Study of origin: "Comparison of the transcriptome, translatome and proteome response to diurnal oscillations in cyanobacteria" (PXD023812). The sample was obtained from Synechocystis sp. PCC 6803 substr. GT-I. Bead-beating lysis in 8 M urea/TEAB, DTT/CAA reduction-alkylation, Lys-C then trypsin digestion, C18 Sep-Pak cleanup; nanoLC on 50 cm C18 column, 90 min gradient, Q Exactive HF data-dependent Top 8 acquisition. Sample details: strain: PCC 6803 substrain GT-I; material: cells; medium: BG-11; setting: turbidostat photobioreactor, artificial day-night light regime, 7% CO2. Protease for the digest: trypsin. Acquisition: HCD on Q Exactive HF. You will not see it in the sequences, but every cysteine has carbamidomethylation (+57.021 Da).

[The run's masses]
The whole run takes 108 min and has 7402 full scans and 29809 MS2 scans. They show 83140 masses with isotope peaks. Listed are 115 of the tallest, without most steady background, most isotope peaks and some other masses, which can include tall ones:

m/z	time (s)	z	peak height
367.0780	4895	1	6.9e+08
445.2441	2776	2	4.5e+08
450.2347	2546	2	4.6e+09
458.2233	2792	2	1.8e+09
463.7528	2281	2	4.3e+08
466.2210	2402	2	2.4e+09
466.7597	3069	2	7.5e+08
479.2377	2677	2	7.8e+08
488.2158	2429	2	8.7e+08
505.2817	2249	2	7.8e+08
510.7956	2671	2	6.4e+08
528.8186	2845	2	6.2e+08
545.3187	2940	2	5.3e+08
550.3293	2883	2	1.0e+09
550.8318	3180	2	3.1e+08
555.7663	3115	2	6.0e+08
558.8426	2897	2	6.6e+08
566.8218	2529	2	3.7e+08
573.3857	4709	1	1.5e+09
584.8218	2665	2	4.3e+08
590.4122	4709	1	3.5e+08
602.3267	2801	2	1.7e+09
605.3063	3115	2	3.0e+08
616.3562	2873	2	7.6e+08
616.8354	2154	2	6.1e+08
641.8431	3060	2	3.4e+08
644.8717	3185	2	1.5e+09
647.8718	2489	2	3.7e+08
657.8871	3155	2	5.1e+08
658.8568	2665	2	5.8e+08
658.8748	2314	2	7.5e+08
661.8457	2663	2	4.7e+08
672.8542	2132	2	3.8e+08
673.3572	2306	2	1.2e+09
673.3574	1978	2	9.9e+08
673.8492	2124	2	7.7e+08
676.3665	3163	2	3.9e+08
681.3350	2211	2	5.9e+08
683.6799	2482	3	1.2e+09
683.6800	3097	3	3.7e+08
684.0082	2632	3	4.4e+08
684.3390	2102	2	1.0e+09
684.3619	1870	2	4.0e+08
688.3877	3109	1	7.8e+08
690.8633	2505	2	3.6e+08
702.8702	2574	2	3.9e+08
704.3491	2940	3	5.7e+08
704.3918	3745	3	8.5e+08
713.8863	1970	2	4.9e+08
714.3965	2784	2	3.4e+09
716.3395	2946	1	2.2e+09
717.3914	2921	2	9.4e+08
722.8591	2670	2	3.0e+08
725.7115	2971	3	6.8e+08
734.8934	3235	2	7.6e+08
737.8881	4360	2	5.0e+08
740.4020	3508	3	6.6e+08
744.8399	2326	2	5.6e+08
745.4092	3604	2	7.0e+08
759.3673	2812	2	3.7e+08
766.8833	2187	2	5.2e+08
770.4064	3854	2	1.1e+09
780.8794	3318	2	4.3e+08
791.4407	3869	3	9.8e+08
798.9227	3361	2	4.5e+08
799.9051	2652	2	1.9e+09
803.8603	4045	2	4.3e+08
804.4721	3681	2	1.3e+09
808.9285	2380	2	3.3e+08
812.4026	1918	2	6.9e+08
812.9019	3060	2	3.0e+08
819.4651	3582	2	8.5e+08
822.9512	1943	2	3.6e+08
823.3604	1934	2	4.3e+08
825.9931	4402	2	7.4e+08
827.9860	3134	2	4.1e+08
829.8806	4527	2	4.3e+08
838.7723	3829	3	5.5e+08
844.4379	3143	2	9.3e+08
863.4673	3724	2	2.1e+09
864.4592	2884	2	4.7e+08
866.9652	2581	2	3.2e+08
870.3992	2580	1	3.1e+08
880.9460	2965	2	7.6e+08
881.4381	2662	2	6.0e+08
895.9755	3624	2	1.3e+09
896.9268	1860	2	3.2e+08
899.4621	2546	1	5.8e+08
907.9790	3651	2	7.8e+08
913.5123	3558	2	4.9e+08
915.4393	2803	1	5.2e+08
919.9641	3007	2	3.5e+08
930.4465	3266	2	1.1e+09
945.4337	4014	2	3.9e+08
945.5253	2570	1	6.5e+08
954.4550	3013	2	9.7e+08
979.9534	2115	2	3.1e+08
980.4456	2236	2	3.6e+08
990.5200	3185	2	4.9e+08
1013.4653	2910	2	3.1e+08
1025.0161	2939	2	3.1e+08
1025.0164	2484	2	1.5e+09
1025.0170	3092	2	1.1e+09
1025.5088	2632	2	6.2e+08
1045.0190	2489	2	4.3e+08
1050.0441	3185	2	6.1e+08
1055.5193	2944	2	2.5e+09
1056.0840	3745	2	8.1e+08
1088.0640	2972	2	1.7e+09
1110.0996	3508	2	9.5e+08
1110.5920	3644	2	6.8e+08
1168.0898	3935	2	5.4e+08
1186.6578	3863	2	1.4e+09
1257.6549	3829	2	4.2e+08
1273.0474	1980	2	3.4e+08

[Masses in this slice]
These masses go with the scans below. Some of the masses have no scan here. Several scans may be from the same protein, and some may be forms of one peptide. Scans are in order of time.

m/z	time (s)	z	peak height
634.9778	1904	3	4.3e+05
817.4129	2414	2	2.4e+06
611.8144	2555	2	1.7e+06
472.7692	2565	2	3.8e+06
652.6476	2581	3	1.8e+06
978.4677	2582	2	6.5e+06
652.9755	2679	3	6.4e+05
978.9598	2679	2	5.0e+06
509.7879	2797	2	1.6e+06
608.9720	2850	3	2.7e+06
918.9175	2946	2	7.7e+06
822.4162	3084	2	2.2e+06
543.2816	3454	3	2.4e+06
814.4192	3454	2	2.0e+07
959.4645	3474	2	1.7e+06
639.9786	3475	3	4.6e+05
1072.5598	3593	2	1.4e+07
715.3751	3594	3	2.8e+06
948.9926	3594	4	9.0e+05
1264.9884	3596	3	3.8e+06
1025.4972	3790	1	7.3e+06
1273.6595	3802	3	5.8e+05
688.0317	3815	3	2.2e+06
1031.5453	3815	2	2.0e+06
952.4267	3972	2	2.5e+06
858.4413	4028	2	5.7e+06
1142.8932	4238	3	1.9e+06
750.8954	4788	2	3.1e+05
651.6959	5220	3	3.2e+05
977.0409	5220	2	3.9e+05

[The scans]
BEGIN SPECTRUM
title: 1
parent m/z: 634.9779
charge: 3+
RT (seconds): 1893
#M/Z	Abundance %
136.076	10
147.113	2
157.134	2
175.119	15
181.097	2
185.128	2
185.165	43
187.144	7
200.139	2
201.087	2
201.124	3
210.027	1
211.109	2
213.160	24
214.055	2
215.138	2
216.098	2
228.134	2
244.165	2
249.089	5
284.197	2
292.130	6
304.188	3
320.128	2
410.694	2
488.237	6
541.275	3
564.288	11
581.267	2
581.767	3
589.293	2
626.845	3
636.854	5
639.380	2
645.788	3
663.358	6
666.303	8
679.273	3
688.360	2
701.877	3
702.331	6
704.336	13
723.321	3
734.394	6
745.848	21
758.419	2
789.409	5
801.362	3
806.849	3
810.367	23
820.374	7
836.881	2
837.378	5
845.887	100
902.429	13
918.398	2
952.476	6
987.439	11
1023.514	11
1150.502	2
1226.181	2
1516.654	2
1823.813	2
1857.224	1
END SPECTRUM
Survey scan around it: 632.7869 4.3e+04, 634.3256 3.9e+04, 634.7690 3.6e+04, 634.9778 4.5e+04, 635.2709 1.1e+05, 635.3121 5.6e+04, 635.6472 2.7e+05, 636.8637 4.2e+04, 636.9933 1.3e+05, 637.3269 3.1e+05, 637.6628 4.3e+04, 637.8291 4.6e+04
Proposed sequence: VLAESIEADRDYPPGDR
Probability: 0.99
Matched peaks: y15²⁺ (845.887) | a2 (185.165) | b2 (213.160) | y14²⁺ (810.367) | y13²⁺ (745.848) | y1 (175.119) | y16²⁺ (902.429) | y6 (704.336) | Y immonium (136.076) | y8²⁺ (488.237) | y12²⁺ (702.331) | y15-NH3²⁺ (837.378) | y11²⁺ (645.788) | int SI (201.124) | y5 (541.275) | y10²⁺ M+1 (581.767) | y10²⁺ (581.267) | int AE (201.087) | int LA-CO (157.134) | b3 (284.197) | y15-H2O²⁺ (836.881) | int LA (185.128)

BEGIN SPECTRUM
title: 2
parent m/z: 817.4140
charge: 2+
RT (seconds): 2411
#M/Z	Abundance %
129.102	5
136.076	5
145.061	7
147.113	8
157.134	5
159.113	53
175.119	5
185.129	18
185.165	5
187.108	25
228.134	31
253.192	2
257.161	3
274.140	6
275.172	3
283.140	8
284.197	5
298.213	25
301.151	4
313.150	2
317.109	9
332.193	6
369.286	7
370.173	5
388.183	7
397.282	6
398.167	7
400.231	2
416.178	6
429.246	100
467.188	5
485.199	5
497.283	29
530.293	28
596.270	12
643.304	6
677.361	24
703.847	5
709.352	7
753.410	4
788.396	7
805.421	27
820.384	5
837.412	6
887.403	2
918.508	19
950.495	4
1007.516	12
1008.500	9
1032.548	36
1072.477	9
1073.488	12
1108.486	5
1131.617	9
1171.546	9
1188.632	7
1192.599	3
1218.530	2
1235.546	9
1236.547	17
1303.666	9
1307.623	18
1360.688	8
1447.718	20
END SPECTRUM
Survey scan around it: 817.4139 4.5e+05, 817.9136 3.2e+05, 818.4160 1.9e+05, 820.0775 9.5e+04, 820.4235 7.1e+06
Proposed sequence: SVSGN[Deamidated]GVNLQFTPGQK
Probability: 0.99
Matched peaks: y4 (429.246) | a2 (159.113) | y9 (1032.548) | int NL (228.134) | y5 (530.293) | y7 (805.421) | b2 (187.108) | y6 (677.361) | y14 (1447.718) | y8 (918.508) | y10 (1131.617) | y12 (1303.666) | int SGN[Deamidated]G (317.109) | y13 (1360.688) | y1 (147.113) | int PGQ (283.140) | y7-NH3 (788.396) | y11 (1188.632) | int SG (145.061) | y3 (332.193) | b3 (274.140) | b6-H2O (485.199) | y1-H2O (129.102) | y2-H2O (257.161) | y2 (275.172) | b4-H2O (313.150)

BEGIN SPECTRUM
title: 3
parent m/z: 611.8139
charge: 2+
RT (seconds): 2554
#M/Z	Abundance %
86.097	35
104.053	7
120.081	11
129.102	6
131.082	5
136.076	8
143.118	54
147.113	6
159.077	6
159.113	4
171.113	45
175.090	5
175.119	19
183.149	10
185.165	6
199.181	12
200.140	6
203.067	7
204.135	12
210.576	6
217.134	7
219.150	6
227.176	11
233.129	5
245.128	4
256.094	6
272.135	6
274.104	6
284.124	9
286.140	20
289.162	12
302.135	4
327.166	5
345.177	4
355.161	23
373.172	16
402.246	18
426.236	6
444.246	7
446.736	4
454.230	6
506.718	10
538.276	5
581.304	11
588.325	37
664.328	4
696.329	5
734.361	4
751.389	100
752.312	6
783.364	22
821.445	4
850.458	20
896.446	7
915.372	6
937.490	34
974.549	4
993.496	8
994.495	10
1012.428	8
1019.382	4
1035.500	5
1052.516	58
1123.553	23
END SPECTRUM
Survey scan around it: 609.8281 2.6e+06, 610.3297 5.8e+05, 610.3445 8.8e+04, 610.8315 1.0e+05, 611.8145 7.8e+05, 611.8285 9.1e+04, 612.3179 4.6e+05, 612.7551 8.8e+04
Proposed sequence: VADSVYWLNR
Probability: 0.99
Matched peaks: y5 (751.389) | y8 (1052.516) | a2 (143.118) | b2 (171.113) | y4 (588.325) | L/I immonium (86.097) | y7 (937.490) | b4-H2O (355.161) | y9 (1123.553) | b3 (286.140) | y6 (850.458) | y1 (175.119) | y3 (402.246) | b4 (373.172) | y2 (289.162) | int DSV-H2O (284.124) | Y immonium (136.076) | int DS (203.067) | int ADS-H2O (256.094) | int ADS (274.104) | b5-H2O (454.230) | y2-NH3 (272.135) | a4 (345.177) | int DSV (302.135) | y5-NH3 (734.361)

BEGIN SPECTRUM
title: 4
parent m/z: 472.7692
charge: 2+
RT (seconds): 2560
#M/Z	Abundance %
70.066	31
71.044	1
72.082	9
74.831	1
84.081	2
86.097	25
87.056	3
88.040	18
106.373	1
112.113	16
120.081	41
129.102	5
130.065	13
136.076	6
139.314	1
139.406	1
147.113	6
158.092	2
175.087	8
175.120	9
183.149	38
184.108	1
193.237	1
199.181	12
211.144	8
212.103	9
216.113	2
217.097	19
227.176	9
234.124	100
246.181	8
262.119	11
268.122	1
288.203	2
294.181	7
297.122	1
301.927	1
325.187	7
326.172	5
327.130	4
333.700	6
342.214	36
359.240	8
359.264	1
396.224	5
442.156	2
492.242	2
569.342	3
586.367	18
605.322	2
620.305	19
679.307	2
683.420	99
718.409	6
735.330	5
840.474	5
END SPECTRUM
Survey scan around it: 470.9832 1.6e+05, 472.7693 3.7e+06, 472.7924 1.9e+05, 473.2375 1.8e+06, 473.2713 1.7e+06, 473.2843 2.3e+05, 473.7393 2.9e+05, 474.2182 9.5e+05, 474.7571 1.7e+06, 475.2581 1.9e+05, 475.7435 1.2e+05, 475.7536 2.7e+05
Proposed sequence: NFPNLALR
Probability: 0.99
Matched peaks: a2 (234.124) | y6 (683.420) | F immonium (120.081) | y6²⁺ (342.214) | P immonium (70.066) | L/I immonium (86.097) | y5 (586.367) | b2 (262.119) | int PN (212.103) | y1 (175.120) | y3 (359.240) | int PNL (325.187) | y6-NH3²⁺ (333.700) | int PNLA (396.224) | a1 (87.056) | y5-NH3 (569.342) | y2 (288.203) | y1-NH3 (158.092) | int PN-CO (184.108)

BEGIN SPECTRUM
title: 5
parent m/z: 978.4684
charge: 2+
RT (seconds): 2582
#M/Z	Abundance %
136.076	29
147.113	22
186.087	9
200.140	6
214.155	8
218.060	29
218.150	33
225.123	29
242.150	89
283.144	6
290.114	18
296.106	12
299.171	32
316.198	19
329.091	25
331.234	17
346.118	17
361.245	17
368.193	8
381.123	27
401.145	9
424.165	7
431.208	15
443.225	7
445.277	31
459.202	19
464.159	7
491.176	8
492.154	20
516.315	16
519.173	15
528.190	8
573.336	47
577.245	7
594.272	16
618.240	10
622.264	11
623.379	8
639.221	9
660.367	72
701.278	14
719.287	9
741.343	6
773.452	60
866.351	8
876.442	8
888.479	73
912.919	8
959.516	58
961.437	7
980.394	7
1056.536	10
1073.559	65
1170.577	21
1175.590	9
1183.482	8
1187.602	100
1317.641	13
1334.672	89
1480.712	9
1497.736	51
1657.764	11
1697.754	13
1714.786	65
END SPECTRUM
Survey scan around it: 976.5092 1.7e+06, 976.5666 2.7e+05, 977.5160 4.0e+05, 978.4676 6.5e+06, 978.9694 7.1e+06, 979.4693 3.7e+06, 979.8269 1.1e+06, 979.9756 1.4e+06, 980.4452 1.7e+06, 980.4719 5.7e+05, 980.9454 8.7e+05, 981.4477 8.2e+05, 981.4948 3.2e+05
Proposed sequence: LQGCYFNNADLSGANLAK
Probability: 0.99
Matched peaks: y12 (1187.602) | b2 (242.150) | y13 (1334.672) | y9 (888.479) | y7 (660.367) | y16 (1714.786) | y11 (1073.559) | y8 (773.452) | y10 (959.516) | y14 (1497.736) | y6 (573.336) | y2 (218.150) | b3 (299.171) | y4 (445.277) | Y immonium (136.076) | int GC (218.060) | b2-NH3 (225.123) | int GCY (381.123) | y1 (147.113) | y12-NH3 (1170.577) | b4 (459.202) | int QGC (346.118) | y3 (331.234) | y5 (516.315) | a5 (594.272) | a4 (431.208) | y13-NH3 (1317.641) | y16-NH3 (1697.754) | y15 (1657.764) | b5 (622.264) | y11-NH3 (1056.536) | int QG (186.087) | y14-NH3 (1480.712) | y17-H2O²⁺ (912.919) | b10 (1183.482) | int GCYF (528.190) | a2 (214.155) | b7-NH3 (866.351) | b8-NH3 (980.394) | y2-H2O (200.140)

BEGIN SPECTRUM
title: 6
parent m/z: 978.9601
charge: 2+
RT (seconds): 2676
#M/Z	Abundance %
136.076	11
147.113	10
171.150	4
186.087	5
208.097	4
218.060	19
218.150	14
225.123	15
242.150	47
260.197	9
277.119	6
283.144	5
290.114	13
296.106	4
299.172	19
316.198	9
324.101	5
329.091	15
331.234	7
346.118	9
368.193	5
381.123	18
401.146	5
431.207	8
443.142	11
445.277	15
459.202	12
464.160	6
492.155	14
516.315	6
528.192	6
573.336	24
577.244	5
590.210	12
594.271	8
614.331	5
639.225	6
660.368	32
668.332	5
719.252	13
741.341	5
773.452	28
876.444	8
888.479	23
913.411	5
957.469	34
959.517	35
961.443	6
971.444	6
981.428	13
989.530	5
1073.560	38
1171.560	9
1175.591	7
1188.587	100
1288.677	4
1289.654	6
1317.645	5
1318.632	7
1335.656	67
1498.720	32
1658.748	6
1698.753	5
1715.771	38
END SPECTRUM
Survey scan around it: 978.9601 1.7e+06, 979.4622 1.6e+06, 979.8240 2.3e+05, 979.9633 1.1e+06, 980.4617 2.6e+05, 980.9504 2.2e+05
Compared with scan 5, this peptide measures about 0.98 Da heavier. Recurring here: scan 5's y4, y5, y6, y7, y8, y9, y10 and y11. Moved by the same mass: that scan's y12 to 1188.587, y13 to 1335.656, y14 to 1498.720, y15 to 1658.748, y16 to 1715.771.
Proposed sequence: LQGCYFN[Deamidated]NADLSGANLAK
Probability: 0.95
Matched peaks: y12 (1188.587) | y13 (1335.656) | b2 (242.150) | y16 (1715.771) | y11 (1073.560) | y10 (959.517) | y7 (660.368) | y14 (1498.720) | y8 (773.452) | y6 (573.336) | y9 (888.479) | int GC (218.060) | b3 (299.172) | int GCY (381.123) | y4 (445.277) | b2-NH3 (225.123) | y2 (218.150) | b4 (459.202) | Y immonium (136.076) | y1 (147.113) | int QGC (346.118) | y12-NH3 (1171.560) | a4 (431.207) | y13-NH3 (1318.632) | y3 (331.234) | y15 (1658.748) | y5 (516.315) | int GCYF (528.192) | int CY (324.101) | y13²⁺ (668.332) | y13-H2O (1317.645) | y17-H2O²⁺ (913.411) | int QG (186.087) | y16-NH3 (1698.753) | int CY-CO (296.106)

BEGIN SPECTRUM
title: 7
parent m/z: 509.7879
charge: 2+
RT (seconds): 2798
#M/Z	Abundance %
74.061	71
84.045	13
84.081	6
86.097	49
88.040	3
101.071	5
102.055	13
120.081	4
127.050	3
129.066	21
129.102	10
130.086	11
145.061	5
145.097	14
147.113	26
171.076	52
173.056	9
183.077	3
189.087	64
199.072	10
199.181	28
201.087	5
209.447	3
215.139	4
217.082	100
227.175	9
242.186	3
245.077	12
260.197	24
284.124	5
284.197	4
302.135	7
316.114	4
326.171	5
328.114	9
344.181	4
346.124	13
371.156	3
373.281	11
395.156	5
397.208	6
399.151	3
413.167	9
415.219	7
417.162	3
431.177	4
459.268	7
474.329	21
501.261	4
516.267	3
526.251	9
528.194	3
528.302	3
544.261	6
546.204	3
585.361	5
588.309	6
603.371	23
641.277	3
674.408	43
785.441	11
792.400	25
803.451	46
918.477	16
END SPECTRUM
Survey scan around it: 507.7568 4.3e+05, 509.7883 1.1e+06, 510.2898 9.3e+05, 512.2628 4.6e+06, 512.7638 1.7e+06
Proposed sequence: LLGFEGLNR
Probability: 0.90
Matched peaks: L/I immonium (86.097) | a2 (199.181) | y7 (792.400) | E-H2O immonium (84.045) | E immonium (102.055) | b2 (227.175) | y4 (459.268) | y5 (588.309) | b3 (284.197) | F immonium (120.081)

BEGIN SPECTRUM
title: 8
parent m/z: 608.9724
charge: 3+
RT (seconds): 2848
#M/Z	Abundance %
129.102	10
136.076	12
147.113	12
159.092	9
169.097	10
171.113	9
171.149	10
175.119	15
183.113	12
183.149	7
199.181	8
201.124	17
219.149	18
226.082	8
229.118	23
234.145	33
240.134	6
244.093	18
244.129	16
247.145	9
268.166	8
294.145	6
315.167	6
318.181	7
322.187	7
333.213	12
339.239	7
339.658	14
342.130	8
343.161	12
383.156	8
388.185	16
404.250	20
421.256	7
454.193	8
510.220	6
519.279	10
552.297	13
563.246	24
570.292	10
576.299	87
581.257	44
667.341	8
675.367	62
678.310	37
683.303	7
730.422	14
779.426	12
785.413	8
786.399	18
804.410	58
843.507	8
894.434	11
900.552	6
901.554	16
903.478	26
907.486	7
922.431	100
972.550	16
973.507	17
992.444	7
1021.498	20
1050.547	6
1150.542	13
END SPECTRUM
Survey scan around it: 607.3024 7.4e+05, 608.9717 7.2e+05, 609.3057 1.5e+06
Proposed sequence: APAPDEPPFVEVGDAVSK
Probability: 0.98
Matched peaks: b9 (922.431) | y6 (576.299) | y7 (675.367) | y8 (804.410) | b6 (581.257) | b7 (678.310) | y2 (234.145) | y9 (903.478) | b6-H2O (563.246) | int VE (229.118) | b10 (1021.498) | y4 (404.250) | int FV-CO (219.149) | int GDA (244.093) | y8-H2O (786.399) | int VE-CO (201.124) | b11 (1150.542) | y3 (333.213) | y1 (147.113) | int VGDA (343.161) | a9 (894.434) | y1-H2O (129.102) | b2 (169.097) | int PPFVE (570.292) | y5 (519.279) | int FV (247.145) | int AV (171.113) | int PDE (342.130) | int PDEPPF (683.303) | b3 (240.134) | int PAPDE (510.220) | y10 (1050.547)

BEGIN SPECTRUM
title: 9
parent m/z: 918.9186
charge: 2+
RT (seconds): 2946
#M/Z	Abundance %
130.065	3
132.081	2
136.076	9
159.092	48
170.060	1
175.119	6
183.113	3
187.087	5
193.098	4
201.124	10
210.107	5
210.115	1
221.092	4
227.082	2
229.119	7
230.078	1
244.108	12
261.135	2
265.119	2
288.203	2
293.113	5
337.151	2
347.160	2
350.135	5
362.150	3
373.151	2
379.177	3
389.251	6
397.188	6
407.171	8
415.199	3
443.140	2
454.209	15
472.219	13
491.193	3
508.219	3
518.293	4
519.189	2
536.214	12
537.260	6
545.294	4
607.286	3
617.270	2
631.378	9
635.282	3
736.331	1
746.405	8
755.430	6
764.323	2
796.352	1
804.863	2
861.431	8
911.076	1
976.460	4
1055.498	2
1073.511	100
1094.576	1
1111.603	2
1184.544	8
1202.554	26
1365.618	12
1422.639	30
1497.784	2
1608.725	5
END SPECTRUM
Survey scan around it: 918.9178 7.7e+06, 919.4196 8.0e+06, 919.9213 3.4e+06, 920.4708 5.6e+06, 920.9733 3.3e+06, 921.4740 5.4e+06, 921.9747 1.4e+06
Proposed sequence: EVWGYEPDDDIETIR
Probability: 0.99
Matched peaks: y9 (1073.511) | W immonium (159.092) | y12 (1422.639) | y10 (1202.554) | b4-H2O (454.209) | b4 (472.219) | y11 (1365.618) | int WGYE (536.214) | int WG (244.108) | a2 (201.124) | Y immonium (136.076) | y5 (631.378) | y7 (861.431) | y10-H2O (1184.544) | y6 (746.405) | int WGY (407.171) | b2 (229.119) | y9²⁺ (537.260) | b3-H2O (397.188) | y3 (389.251) | y1 (175.119) | int YE (293.113) | y13 (1608.725) | int GYE (350.135) | y8 (976.460) | y4 (518.293) | int GY-CO (193.098) | int GY (221.092) | b3 (415.199) | b5 (635.282) | a5 (607.286) | b6 (764.323) | y13²⁺ (804.863) | y2 (288.203) | y9-H2O (1055.498) | int YE-CO (265.119) | b5-H2O (617.270) | int PDDD (443.140) | y13-NH3²⁺ (796.352) | a6 (736.331)

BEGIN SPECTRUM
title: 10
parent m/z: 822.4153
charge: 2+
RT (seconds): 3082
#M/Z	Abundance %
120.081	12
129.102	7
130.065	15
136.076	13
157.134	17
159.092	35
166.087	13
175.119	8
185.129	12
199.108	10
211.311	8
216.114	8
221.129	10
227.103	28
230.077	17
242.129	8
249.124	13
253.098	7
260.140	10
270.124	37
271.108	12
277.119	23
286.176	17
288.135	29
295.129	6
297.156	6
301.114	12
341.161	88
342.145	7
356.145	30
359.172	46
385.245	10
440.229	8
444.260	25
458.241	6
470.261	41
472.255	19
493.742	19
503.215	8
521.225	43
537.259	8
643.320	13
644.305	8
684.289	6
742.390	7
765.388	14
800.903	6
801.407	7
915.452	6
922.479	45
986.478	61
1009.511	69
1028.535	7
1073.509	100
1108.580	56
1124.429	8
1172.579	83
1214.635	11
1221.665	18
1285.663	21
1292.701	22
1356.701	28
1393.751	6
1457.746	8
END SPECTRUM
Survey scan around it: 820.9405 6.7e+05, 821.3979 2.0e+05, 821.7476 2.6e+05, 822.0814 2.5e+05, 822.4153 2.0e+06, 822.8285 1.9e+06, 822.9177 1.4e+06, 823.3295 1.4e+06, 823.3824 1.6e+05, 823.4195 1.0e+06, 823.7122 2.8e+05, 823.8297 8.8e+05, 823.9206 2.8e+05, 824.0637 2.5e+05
Proposed sequence: WTAIVSPM[Oxidation]VGTFYR
Probability: 0.99
Matched peaks: y9 (1073.509) | b3-H2O (341.161) | y10 (1172.579) | y9-CH4SO (1009.511) | y8 (986.478) | y10-CH4SO (1108.580) | b3 (359.172) | y8-CH4SO (922.479) | b2-H2O (270.124) | W immonium (159.092) | b2 (288.135) | y12 (1356.701) | a4 (444.260) | y12-CH4SO (1292.701) | y11 (1285.663) | b4 (472.255) | y8²⁺ (493.742) | y11-CH4SO (1221.665) | int TAI (286.176) | int AI-CO (157.134) | y5 (643.320) | int TF (249.124) | Y immonium (136.076) | F immonium (120.081) | int AI (185.129) | a2 (260.140) | int TAIV (385.245) | int TF-CO (221.129) | y1 (175.119) | y9²⁺ (537.259) | y13 (1457.746) | y6 (742.390) | y13-CH4SO (1393.751)
Probably mixed in: DNAEATMNNYPEEF, charge 2, m/z 822.83; its peaks: y1 (166.087) | b2 (230.077) | y2 (295.129) | b3 (301.114) | y4 (521.225) | y5 (684.289) | b10 (1124.429)

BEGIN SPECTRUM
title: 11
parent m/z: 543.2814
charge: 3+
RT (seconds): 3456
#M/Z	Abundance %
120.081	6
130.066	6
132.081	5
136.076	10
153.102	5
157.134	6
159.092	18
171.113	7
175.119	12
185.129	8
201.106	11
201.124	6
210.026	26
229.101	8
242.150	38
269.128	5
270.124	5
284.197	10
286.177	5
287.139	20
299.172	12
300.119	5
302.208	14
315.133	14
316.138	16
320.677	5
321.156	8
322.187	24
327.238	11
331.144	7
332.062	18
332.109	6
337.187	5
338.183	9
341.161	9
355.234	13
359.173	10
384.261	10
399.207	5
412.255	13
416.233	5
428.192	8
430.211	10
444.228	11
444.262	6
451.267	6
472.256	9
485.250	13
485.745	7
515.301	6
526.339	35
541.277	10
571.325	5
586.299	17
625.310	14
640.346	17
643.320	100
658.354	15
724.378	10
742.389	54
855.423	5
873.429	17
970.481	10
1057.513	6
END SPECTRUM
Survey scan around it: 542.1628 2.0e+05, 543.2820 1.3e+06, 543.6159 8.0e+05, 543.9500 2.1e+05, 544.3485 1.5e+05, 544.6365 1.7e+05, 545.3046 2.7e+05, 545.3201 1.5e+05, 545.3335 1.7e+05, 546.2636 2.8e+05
Compared with scan 10, the neutral mass is about 15.99 Da lighter. The peaks in common include scan 10's b3, b4, y1, y5 and y6. Moved by the same mass, divided by the ion's charge: that scan's y8 to 970.481, y8²⁺ to 485.745, y9 to 1057.513.
Proposed sequence: WTAIVSPMVGTFYR
Probability: 0.99
Matched peaks: y5 (643.320) | y6 (742.389) | W immonium (159.092) | y7 (873.429) | y4 (586.299) | b6-H2O (640.346) | b6 (658.354) | y5-H2O (625.310) | y3 (485.250) | y1 (175.119) | int PM-CO (201.106) | b3 (359.173) | y6-H2O (724.378) | int AIV (284.197) | Y immonium (136.076) | y8 (970.481) | y2 (338.183) | b3-H2O (341.161) | b4 (472.256) | int PM (229.101) | int AI (185.129) | y2-NH3 (321.156) | y8²⁺ (485.745) | a4 (444.262) | y9 (1057.513) | F immonium (120.081) | int AI-CO (157.134) | int TAI (286.177) | b2-H2O (270.124) | b5 (571.325) | y7-H2O (855.423)

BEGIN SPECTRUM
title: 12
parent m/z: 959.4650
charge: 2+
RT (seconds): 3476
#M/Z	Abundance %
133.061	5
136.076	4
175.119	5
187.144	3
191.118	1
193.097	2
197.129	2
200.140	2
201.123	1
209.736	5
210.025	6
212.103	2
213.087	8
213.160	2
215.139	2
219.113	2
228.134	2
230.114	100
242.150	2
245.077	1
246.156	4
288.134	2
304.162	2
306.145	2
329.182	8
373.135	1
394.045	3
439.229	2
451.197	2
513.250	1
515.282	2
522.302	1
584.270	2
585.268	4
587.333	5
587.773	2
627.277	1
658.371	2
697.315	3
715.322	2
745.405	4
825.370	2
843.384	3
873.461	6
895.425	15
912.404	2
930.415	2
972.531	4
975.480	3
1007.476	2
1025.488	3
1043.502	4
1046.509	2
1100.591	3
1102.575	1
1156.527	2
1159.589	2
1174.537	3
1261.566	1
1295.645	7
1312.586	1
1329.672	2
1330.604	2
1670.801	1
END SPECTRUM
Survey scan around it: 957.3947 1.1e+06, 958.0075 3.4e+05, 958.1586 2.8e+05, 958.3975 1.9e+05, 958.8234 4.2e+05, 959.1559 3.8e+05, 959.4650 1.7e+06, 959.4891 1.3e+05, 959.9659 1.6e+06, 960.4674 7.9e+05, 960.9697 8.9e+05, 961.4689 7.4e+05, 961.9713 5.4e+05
Proposed sequence: TIDEQGAQSLMSSIQVPN
Probability: 0.99
Matched peaks: y2 (230.114) | y3 (329.182) | y2-NH3 (213.087) | y1 (133.061) | b10 (1043.502) | b10-H2O (1025.488) | b8 (843.384) | b11 (1174.537) | a2 (187.144) | b7-H2O (697.315) | b9 (930.415) | int IQ (242.150) | b2 (215.139) | b8-H2O (825.370) | b11-H2O (1156.527) | b7 (715.322) | int QV-CO (200.140) | b9-H2O (912.404) | y2-H2O (212.103) | int QV (228.134) | b13-H2O (1330.604) | y4-H2O (439.229) | b2-H2O (197.129) | int DE (245.077) | b12 (1261.566) | int DEQ (373.135) | b16-H2O (1670.801) | int SL (201.123)

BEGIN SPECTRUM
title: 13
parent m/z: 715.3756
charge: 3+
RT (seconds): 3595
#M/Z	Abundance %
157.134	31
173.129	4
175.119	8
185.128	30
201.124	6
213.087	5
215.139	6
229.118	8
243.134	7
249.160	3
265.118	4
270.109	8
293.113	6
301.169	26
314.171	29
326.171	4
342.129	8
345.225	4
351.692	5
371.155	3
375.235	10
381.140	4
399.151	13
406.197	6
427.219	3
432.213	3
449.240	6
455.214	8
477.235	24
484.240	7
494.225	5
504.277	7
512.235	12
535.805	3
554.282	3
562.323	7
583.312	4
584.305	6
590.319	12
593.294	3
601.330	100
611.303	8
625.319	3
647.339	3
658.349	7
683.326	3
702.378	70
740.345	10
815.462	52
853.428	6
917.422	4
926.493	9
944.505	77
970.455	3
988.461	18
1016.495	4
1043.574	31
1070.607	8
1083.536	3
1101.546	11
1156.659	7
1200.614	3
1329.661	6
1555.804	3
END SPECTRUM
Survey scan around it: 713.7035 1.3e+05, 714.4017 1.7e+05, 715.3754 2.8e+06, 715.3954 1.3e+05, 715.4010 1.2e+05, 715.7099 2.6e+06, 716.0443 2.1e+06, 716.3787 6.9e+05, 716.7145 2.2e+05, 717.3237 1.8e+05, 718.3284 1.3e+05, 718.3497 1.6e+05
Proposed sequence: ALEYIGPDELVEITPESIR
Probability: 0.99
Matched peaks: y5 (601.330) | y8 (944.505) | y6 (702.378) | y7 (815.462) | y9 (1043.574) | a2 (157.134) | b2 (185.128) | b3 (314.171) | y5²⁺ (301.169) | b4 (477.235) | b9 (988.461) | int GPDE (399.151) | b5 (590.319) | b10 (1101.546) | y3 (375.235) | y8-H2O (926.493) | int GPD (270.109) | y1 (175.119) | int PDEL (455.214) | int VE (229.118) | int PDE (342.129) | y4 (504.277) | y10 (1156.659) | a5 (562.323) | int LE (243.134) | int IT (215.139) | int LEY (406.197) | int SI (201.124) | b12 (1329.661) | y5-NH3 (584.305) | a4 (449.240) | int EY (293.113) | y6²⁺ (351.692) | int PD (213.087) | int EY-CO (265.118) | int SI-CO (173.129) | b10-H2O (1083.536) | int PDELV (554.282) | b11 (1200.614) | b9-H2O (970.455) | int PESI (427.219) | b6 (647.339) | int PDELVE (683.326)

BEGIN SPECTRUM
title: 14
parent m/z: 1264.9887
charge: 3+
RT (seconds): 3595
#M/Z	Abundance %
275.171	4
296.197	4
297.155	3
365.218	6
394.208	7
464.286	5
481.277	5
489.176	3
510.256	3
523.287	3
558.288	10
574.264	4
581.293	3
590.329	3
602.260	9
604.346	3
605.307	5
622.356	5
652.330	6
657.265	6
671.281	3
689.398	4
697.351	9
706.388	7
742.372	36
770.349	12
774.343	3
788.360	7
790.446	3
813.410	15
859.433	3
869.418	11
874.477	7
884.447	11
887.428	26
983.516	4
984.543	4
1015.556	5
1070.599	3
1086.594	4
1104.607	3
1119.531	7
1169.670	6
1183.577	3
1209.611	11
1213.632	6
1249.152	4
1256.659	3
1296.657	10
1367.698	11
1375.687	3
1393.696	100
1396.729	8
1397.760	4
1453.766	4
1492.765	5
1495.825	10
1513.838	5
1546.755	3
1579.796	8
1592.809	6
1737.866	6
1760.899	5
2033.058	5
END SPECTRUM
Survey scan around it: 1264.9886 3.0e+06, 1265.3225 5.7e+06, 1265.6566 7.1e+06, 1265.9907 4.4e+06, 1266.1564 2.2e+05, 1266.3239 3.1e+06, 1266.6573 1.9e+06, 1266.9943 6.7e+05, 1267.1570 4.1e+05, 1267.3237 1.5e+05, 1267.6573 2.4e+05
Proposed sequence: DGMAGGISVVPQAIAPQPAPVVSASVPSPEVAAPSPADQK
Probability: 0.99
Matched peaks: y14 (1393.696) | y7 (742.372) | b10 (887.428) | y8 (813.410) | b9-H2O (770.349) | y12 (1209.611) | b15 (1367.698) | y9 (884.447) | b10-H2O (869.418) | y5 (558.288) | b14 (1296.657) | b7 (602.260) | y14²⁺ (697.351) | y29-NH3²⁺ (1396.729) | y16 (1579.796) | b9 (788.360) | int APQP (394.208) | int PAPV (365.218) | y18 (1737.866) | y25²⁺ (1213.632) | b17 (1592.809) | b19 (1760.899) | y21 (2033.058) | y15 (1492.765) | y12²⁺ (605.307) | int PQAIA (481.277) | int PAPVV (464.286) | y10 (983.516) | y30²⁺ (1453.766) | y26²⁺ (1249.152) | int VVP (296.197) | y2 (275.171) | a7 (574.264) | b13 (1183.577) | int PQA (297.155) | y14-H2O (1375.687) | b6 (489.176) | a10 (859.433) | b8-H2O (671.281) | int PSPEV (510.256) | int PSPEVA (581.293) | int PQPAPV (590.329)

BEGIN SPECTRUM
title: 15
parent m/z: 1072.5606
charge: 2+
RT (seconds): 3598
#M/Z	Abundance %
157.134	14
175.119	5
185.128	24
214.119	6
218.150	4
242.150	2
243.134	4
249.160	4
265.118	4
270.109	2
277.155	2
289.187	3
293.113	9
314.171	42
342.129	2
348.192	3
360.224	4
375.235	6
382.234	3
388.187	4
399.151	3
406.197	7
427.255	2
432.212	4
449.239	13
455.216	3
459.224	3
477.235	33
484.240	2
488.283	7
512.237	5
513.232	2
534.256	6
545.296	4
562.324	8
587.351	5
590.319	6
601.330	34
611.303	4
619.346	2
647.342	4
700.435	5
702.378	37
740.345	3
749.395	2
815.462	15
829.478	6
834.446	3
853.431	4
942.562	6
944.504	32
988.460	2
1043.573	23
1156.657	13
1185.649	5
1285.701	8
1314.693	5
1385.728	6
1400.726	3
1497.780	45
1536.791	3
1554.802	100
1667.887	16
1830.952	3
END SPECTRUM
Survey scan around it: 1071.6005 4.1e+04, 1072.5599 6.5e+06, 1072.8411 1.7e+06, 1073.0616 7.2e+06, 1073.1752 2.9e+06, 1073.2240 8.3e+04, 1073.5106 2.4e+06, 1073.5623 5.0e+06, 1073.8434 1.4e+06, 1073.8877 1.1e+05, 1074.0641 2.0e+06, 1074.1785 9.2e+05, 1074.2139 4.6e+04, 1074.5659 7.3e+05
The same neutral mass as scan 13, in a different charge state and at about the same time. Shared peaks include that scan's y1, y3, y5, y6, y7, y8, y9 and y10.
Proposed sequence: ALEYIGPDELVEITPESIR
Probability: 0.99
Matched peaks: y14 (1554.802) | y13 (1497.780) | b3 (314.171) | y6 (702.378) | y5 (601.330) | b4 (477.235) | y8 (944.504) | b2 (185.128) | y9 (1043.573) | y15 (1667.887) | y7 (815.462) | a2 (157.134) | a4 (449.239) | y10 (1156.657) | int EY (293.113) | y11 (1285.701) | a5 (562.324) | int LEY (406.197) | b5 (590.319) | y3 (375.235) | y1 (175.119) | int LE (243.134) | int YI-CO (249.160) | int LEY-H2O (388.187) | int EY-CO (265.118) | b6 (647.342) | y12 (1400.726) | int GPDE (399.151) | y16 (1830.952) | b4-H2O (459.224) | y14-H2O (1536.791) | int PDEL (455.216) | y15²⁺ (834.446) | int PDE (342.129) | int YI (277.155) | b9 (988.460) | y13²⁺ (749.395) | a6 (619.346) | int GPD (270.109)

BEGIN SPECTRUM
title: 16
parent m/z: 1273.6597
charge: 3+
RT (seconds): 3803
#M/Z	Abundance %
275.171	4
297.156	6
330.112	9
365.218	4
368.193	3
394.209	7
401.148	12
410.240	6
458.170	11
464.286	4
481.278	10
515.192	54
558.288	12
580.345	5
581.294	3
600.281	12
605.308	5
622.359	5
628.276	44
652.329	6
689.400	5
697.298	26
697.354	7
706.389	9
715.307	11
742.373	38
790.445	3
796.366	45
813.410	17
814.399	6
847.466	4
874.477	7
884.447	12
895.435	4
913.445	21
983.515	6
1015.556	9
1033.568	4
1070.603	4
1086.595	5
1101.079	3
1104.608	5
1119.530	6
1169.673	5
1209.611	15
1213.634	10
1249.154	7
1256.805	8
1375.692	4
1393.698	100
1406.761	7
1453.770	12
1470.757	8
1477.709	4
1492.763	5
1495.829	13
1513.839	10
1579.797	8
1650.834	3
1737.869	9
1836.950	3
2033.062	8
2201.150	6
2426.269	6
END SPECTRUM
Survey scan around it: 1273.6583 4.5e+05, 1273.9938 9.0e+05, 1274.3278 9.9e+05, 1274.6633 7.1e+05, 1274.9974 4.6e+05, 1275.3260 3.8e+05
Compared with scan 14, the neutral mass is about 26.01 Da heavier. Recurring here: that scan's y14²⁺, y15, y16, y18, y21, y25²⁺, y26²⁺ and y30²⁺. Moved by the same mass: that scan's b6 to 515.192, b7 to 628.276, b10 to 913.445.
Proposed sequence: [Delta:H(2)C(2)]-DGMAGGISVVPQAIAPQPAPVVSASVPSPEVAAPSPADQK
Probability: 0.90
Matched peaks: b6 (515.192) | b9-H2O (796.366) | b7 (628.276) | y7 (742.373) | b8-H2O (697.298) | b10 (913.445) | y8 (813.410) | b4 (401.148) | y5 (558.288) | y30²⁺ (1453.770) | a7 (600.281) | y9 (884.447) | b8 (715.307) | b5 (458.170) | int PQAIA (481.278) | y25²⁺ (1213.634) | b3 (330.112) | y18 (1737.869) | y16 (1579.797) | y21 (2033.062) | int APQP (394.209) | y26²⁺ (1249.154) | y14²⁺ (697.354) | y23 (2201.150) | int PQA (297.156) | int PQAI (410.240) | b26 (2426.269) | y10 (983.515) | y15 (1492.763) | y12²⁺ (605.308) | y2 (275.171) | int PAPV (365.218) | int PAPVV (464.286) | b15-H2O (1375.692) | b10-H2O (895.435) | int PSPEVA (581.294) | y19 (1836.950) | y17 (1650.834) | y23²⁺ (1101.079)

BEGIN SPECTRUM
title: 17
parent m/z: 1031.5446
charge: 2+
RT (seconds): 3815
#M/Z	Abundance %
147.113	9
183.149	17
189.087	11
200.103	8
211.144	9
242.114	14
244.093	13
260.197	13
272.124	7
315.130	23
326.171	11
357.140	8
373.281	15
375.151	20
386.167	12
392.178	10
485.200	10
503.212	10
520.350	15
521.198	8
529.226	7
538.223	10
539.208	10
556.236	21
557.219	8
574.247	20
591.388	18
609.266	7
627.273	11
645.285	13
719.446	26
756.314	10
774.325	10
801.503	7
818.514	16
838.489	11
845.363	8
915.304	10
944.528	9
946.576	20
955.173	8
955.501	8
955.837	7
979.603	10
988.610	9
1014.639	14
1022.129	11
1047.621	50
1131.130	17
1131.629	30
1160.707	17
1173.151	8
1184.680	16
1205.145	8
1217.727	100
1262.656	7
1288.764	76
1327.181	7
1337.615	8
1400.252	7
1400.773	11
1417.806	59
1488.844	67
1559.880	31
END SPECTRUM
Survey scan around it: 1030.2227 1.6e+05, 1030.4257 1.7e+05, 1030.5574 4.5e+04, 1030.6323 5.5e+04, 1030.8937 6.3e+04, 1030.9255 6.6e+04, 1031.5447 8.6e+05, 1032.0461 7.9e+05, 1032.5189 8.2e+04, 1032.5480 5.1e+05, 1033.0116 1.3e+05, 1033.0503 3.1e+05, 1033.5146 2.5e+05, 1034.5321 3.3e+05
Proposed sequence: STADQAAEAGLTQVQAFLLK
Probability: 0.99
Matched peaks: y11 (1217.727) | y12 (1288.764) | y14 (1488.844) | y13 (1417.806) | y9 (1047.621) | y15 (1559.880) | y6 (719.446) | int ADQ (315.130) | b6-H2O (556.236) | b6 (574.247) | y8 (946.576) | b4 (375.151) | y5 (591.388) | y10 (1160.707) | y7 (818.514) | y4 (520.350) | y3 (373.281) | b3-H2O (242.114) | int DQ (244.093) | b7 (645.285) | y2 (260.197) | int ADQA (386.167) | b7-H2O (627.273) | y13-NH3 (1400.773) | b2 (189.087) | b8 (774.325) | b5-H2O (485.200) | b5 (503.212) | b8-H2O (756.314) | y1 (147.113) | b6-NH3 (557.219) | int QA (200.103) | b9 (845.363) | b4-H2O (357.140) | int AAE (272.124)

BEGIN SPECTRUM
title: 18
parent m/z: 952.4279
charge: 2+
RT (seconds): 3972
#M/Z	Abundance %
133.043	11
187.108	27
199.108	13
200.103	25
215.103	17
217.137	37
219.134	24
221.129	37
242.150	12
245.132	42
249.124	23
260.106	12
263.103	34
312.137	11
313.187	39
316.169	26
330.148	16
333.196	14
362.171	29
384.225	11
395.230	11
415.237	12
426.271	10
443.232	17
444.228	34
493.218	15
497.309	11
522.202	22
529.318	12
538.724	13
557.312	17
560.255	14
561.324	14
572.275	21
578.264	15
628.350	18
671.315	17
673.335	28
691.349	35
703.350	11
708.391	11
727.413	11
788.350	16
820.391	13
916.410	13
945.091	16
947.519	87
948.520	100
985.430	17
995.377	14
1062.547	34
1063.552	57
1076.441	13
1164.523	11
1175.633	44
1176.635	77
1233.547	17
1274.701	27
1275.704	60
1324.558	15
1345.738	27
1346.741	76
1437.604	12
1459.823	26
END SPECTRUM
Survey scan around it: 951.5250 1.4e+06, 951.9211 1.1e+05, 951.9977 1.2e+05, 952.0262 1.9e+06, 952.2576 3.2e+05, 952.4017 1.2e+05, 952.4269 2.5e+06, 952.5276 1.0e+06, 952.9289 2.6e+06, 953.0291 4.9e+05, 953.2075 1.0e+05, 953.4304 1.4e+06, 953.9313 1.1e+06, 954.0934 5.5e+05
Proposed sequence: TFPTMIETDQCVFDVT
Probability: 0.90
Matched peaks: a2 (221.129) | b6 (691.349) | b6-H2O (673.335) | y2 (219.134) | b2 (249.124) | b11 (1324.558) | b5 (578.264) | b5-H2O (560.255) | b7 (820.391) | C(cam) immonium (133.043) | b10 (1164.523)
Probably mixed in: MLAQLAVLDPAAFSEVVK, charge 2, m/z 951.52; its peaks: b2 (245.132) | b3 (316.169) | b4 (444.228) | b5 (557.312) | y5 (561.324) | b6 (628.350) | y6 (708.391) | b7 (727.413) | y9 (947.519) | y10 (1062.547) | y11 (1175.633) | y12 (1274.701) | y13 (1345.738)

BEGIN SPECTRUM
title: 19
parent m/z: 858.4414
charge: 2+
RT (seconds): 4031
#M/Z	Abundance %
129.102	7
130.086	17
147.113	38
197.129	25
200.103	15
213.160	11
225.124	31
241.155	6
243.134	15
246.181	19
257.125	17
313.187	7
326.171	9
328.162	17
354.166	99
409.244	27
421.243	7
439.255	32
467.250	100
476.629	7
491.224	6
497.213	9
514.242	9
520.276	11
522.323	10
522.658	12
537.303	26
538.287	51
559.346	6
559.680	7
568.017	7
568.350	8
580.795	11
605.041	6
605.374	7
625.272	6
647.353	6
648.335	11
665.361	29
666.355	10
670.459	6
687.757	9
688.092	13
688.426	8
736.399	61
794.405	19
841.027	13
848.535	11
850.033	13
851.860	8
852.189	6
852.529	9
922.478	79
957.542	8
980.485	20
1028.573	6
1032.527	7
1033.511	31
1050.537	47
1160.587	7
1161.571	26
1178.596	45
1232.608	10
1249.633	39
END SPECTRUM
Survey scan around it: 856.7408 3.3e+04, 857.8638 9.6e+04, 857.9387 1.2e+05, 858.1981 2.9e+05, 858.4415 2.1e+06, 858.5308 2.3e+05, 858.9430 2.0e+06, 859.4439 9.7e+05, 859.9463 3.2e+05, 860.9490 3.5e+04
Proposed sequence: [Gln->pyro-Glu]-QIELAQQWAQQYVK
Probability: 0.99
Matched peaks: b4 (467.250) | b3 (354.166) | y7 (922.478) | y6 (736.399) | b5 (538.287) | y8 (1050.537) | y9 (1178.596) | y10 (1249.633) | y1 (147.113) | a4 (439.255) | b9-H2O (1033.511) | b2 (225.124) | y5 (665.361) | y3 (409.244) | b10-H2O (1161.571) | y4 (537.303) | a2 (197.129) | b8 (980.485) | y2 (246.181) | b7 (794.405) | y1-NH3 (130.086) | int AQQ (328.162) | int QQ (257.125) | int IE (243.134) | int AQ (200.103) | b6-H2O (648.335) | b5-H2O (520.276) | y10-NH3 (1232.608) | int AQQW (514.242) | a3 (326.171) | int LAQ (313.187) | y1-H2O (129.102) | int AQQY (491.224)

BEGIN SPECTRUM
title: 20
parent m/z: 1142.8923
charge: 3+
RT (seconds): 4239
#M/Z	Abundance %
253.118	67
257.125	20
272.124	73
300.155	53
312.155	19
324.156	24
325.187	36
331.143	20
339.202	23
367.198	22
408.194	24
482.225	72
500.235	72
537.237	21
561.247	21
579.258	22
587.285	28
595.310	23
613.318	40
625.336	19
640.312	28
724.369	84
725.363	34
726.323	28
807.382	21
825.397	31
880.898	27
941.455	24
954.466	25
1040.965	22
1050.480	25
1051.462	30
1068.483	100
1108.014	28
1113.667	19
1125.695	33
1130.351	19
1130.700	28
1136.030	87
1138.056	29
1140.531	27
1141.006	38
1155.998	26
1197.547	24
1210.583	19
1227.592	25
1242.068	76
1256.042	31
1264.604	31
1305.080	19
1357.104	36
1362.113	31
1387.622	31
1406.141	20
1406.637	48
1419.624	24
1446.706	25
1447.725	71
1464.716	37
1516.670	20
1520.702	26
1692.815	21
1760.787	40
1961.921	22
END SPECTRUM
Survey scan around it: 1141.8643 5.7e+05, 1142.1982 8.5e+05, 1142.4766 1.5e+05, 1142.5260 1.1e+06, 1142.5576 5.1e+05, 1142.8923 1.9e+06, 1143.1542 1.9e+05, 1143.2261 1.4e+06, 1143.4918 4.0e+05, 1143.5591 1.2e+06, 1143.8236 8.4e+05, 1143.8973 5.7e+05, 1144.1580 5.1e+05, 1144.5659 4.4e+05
Proposed sequence: MAQTFFVNEPVLSPMPVQSQGQTQQQSLASF picked at isotope +1
Probability: 0.90
Matched peaks: b9 (1068.483) | y2 (253.118) | b13 (1464.716) | int PVQ (325.187) | b7 (825.397) | b11 (1264.604) | b9-NH3 (1051.462) | int PMPVQS (640.312) | b6 (726.323) | y14-NH3 (1520.702) | b9-H2O (1050.480) | b13-H2O (1446.706) | y3 (324.156) | b5 (579.258) | y18 (1961.921) | b7-H2O (807.382) | b15 (1692.815) | b5-H2O (561.247) | b3 (331.143) | int PVLSPM (625.336)

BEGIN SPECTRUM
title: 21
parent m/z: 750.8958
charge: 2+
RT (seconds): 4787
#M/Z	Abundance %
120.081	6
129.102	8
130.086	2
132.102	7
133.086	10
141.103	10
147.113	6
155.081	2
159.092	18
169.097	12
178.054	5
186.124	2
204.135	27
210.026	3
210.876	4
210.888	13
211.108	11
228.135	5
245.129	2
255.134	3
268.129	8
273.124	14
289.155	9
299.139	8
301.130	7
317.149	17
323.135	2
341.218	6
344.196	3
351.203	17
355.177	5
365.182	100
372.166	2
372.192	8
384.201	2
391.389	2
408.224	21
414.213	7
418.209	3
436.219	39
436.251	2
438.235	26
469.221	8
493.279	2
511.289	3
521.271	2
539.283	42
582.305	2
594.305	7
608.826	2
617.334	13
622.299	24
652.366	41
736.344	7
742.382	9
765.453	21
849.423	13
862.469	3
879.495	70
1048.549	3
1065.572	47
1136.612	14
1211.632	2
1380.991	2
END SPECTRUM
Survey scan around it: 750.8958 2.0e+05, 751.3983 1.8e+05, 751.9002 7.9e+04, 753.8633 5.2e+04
Proposed sequence: LN[Ammonia-loss]GPAWNIITSFGK
Probability: 0.60
Competing matches: anything else (prob. 0.40)
Matched peaks: b4 (365.182) | y8 (879.495) | y9 (1065.572) | y5 (539.283) | y6 (652.366) | b5 (436.219) | y2 (204.135) | y4 (438.235) | b6 (622.299) | y7 (765.453) | a5 (408.224) | W immonium (159.092) | y3 (351.203) | y10 (1136.612) | b8 (849.423) | y11²⁺ (617.334) | int PA (169.097) | b2 (211.108) | int PA-CO (141.103) | prec-NH3²⁺ (742.382) | y1-H2O (129.102) | b3 (268.129) | int PAWN (469.221) | int WN (301.130) | int WNI (414.213) | a6 (594.305) | b7 (736.344) | y1 (147.113) | int NII (341.218) | F immonium (120.081) | int NI (228.135) | int PAW (355.177) | y8-NH3 (862.469) | y9-NH3 (1048.549) | b5-H2O (418.209) | y1-NH3 (130.086) | int N[Ammonia-loss]GPA (323.135) | int PAWNI (582.305) | y11-NH3²⁺ (608.826) | int AWN (372.166) | y2-H2O (186.124) | int GP (155.081) | y5-H2O (521.271)

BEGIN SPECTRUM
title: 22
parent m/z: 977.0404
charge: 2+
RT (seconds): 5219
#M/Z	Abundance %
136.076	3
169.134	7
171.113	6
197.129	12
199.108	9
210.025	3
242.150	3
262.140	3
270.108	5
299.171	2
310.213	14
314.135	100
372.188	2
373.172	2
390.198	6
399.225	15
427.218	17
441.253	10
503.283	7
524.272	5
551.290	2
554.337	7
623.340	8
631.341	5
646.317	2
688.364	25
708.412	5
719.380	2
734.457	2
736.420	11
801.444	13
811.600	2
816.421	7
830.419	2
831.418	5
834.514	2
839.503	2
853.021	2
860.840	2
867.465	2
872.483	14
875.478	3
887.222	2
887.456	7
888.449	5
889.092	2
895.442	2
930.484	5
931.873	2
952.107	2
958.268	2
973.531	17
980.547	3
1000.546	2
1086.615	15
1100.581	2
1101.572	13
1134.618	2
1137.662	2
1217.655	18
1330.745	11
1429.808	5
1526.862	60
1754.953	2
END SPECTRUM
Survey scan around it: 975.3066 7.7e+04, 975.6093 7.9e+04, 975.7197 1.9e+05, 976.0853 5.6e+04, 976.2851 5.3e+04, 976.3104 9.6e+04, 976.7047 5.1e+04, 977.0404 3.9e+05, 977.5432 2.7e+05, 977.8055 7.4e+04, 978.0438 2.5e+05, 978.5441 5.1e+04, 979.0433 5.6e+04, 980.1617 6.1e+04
Proposed sequence: [Delta:H(2)C(2)]-TADIPVLMLTALGQIQDK
Probability: 0.90
Matched peaks: b3 (314.135) | y14 (1526.862) | y6 (688.364) | y11 (1217.655) | b4 (427.218) | y9 (973.531) | y10 (1086.615) | a4 (399.225) | int IPV (310.213) | y8 (872.483) | y7 (801.444) | int PV (197.129) | b7 (736.420) | y12 (1330.745) | int PVLM (441.253) | b2 (199.108) | b6 (623.340) | y4 (503.283) | int PVLML (554.337) | int PV-CO (169.134) | y3 (390.198) | a2 (171.113) | b5 (524.272) | y5 (631.341) | y13 (1429.808) | int QI (242.150) | b9 (980.547) | y2 (262.140) | b8 (867.465) | y3-NH3 (373.172) | y3-H2O (372.188) | b11-H2O (1134.618) | int LGQ (299.171)

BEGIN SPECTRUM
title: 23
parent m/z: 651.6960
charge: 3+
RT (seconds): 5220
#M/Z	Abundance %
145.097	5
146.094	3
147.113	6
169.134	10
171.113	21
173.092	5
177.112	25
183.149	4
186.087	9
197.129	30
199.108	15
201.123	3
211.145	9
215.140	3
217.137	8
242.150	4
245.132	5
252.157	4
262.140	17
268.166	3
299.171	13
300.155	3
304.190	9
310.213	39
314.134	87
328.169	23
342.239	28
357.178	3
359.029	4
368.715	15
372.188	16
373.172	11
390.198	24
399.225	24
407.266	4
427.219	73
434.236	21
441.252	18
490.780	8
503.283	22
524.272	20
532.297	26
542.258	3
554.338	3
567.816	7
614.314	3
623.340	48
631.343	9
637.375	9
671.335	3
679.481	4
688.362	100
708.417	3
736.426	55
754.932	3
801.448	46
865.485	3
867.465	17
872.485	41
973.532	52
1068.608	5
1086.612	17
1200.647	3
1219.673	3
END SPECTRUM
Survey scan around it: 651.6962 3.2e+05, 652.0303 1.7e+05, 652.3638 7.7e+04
Same neutral mass as scan 22, in a different charge state and at about the same time. Recurring here: that scan's y3, y4, y5, y6, y7, y8, y9 and y10.
Proposed sequence: [Delta:H(2)C(2)]-TADIPVLMLTALGQIQDK
Probability: 0.90
Matched peaks: y6 (688.362) | b3 (314.134) | b4 (427.219) | b7 (736.426) | y9 (973.532) | b6 (623.340) | y7 (801.448) | y8 (872.485) | int IPV (310.213) | int PV (197.129) | y3 (390.198) | a4 (399.225) | y4 (503.283) | a2 (171.113) | b5 (524.272) | int PVLM (441.252) | y10 (1086.612) | b8 (867.465) | y2 (262.140) | y3-H2O (372.188) | b2 (199.108) | int LGQ (299.171) | y3-NH3 (373.172) | int PV-CO (169.134) | int GQ (186.087) | int IP (211.145) | y5 (631.343) | int LM-CO (217.137) | y1 (147.113) | int LM (245.132) | y10-H2O (1068.608) | int TA (173.092) | int TA-CO (145.097) | int IP-CO (183.149) | int QI (242.150) | y5-NH3 (614.314) | int PVLML (554.338) | y6-NH3 (671.335) | y14-H2O²⁺ (754.932) | int LT (215.140) | int ADI (300.155) | int IQD (357.178)

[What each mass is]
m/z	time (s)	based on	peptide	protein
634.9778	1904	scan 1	VLAESIEADRDYPPGDR	moeA
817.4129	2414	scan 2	SVSGN[Deamidated]GVNLQFTPGQK	Sll1268 protein (P73549)
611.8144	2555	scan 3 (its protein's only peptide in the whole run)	VADSVYWLNR	Sll1039 protein (P72738) (rests on one peptide)
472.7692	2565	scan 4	NFPNLALR	Sll0414 protein (Q55112)
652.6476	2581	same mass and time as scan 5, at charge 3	LQGCYFNNADLSGANLAK	Sll0414 protein (Q55112)
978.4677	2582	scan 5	LQGCYFNNADLSGANLAK	Sll0414 protein (Q55112)
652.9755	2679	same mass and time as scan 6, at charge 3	LQGCYFN[Deamidated]NADLSGANLAK	Sll0414 protein (Q55112)
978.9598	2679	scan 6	LQGCYFN[Deamidated]NADLSGANLAK	Sll0414 protein (Q55112)
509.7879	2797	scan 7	LLGFEGLNR	bipA
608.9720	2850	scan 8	APAPDEPPFVEVGDAVSK	accB
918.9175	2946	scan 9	EVWGYEPDDDIETIR	rpaA
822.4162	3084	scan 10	WTAIVSPM[Oxidation]VGTFYR	accB
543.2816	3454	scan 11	WTAIVSPMVGTFYR	accB
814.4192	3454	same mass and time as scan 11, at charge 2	WTAIVSPMVGTFYR	accB
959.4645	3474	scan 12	TIDEQGAQSLMSSIQVPN	Sll1268 protein (P73549)
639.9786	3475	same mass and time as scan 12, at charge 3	TIDEQGAQSLMSSIQVPN	Sll1268 protein (P73549)
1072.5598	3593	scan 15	ALEYIGPDELVEITPESIR	bipA
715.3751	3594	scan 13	ALEYIGPDELVEITPESIR	bipA
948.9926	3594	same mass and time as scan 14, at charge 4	DGMAGGISVVPQAIAPQPAPVVSASVPSPEVAAPSPADQK	accB
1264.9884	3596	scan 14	DGMAGGISVVPQAIAPQPAPVVSASVPSPEVAAPSPADQK	accB
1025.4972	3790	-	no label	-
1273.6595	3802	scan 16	[Delta:H(2)C(2)]-DGMAGGISVVPQAIAPQPAPVVSASVPSPEVAAPSPADQK	accB
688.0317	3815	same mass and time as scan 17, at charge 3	STADQAAEAGLTQVQAFLLK	Sll1268 protein (P73549)
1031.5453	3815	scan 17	STADQAAEAGLTQVQAFLLK	Sll1268 protein (P73549)
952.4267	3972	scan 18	TFPTMIETDQCVFDVT	Sll0414 protein (Q55112)
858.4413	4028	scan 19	[Gln->pyro-Glu]-QIELAQQWAQQYVK	Sll0414 protein (Q55112)
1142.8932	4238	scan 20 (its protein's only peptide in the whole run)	MAQTFFVNEPVLSPMPVQSQGQTQQQSLASF picked at isotope +1	Sll1039 protein (P72738) (rests on one peptide)
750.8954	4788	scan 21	LN[Ammonia-loss]GPAWNIITSFGK (uncertain)	moeA, if the peptide is right
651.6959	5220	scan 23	[Delta:H(2)C(2)]-TADIPVLMLTALGQIQDK	rpaA
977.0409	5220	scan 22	[Delta:H(2)C(2)]-TADIPVLMLTALGQIQDK	rpaA

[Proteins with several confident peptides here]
- Scans 2, 12 and 17: 3 peptides of Sll1268 protein (sll1268, P73549). These scans cover residues 70-89, 353-368 and 500-517 of its 517 residues.
- Scans 3 and 20: 2 peptides of Sll1039 protein (sll1039, P72738). These scans cover residues 50-59 and 349-379 of its 379 residues.
- Scans 4, 5, 6, 18 and 19: 4 peptides of Sll0414 protein (sll0414, Q55112). These scans cover residues 20-27, 61-78, 250-263 and 271-286 of its 286 residues.
- Scans 7, 13 and 15: 2 peptides of Large ribosomal subunit assembly factor BipA (bipA, P72749). These scans cover residues 254-262 and 567-585 of its 597 residues.
- Scans 8, 10, 11, 14 and 16: 3 peptides of Biotin carboxyl carrier protein of acetyl-CoA carboxylase (accB, Q55120). These scans cover residues 37-108 of its 154 residues.
- Scans 9, 22 and 23: 2 peptides of DNA-binding dual master transcriptional regulator RpaA (rpaA, Q55890). These scans cover residues 73-90 and 185-199 of its 241 residues.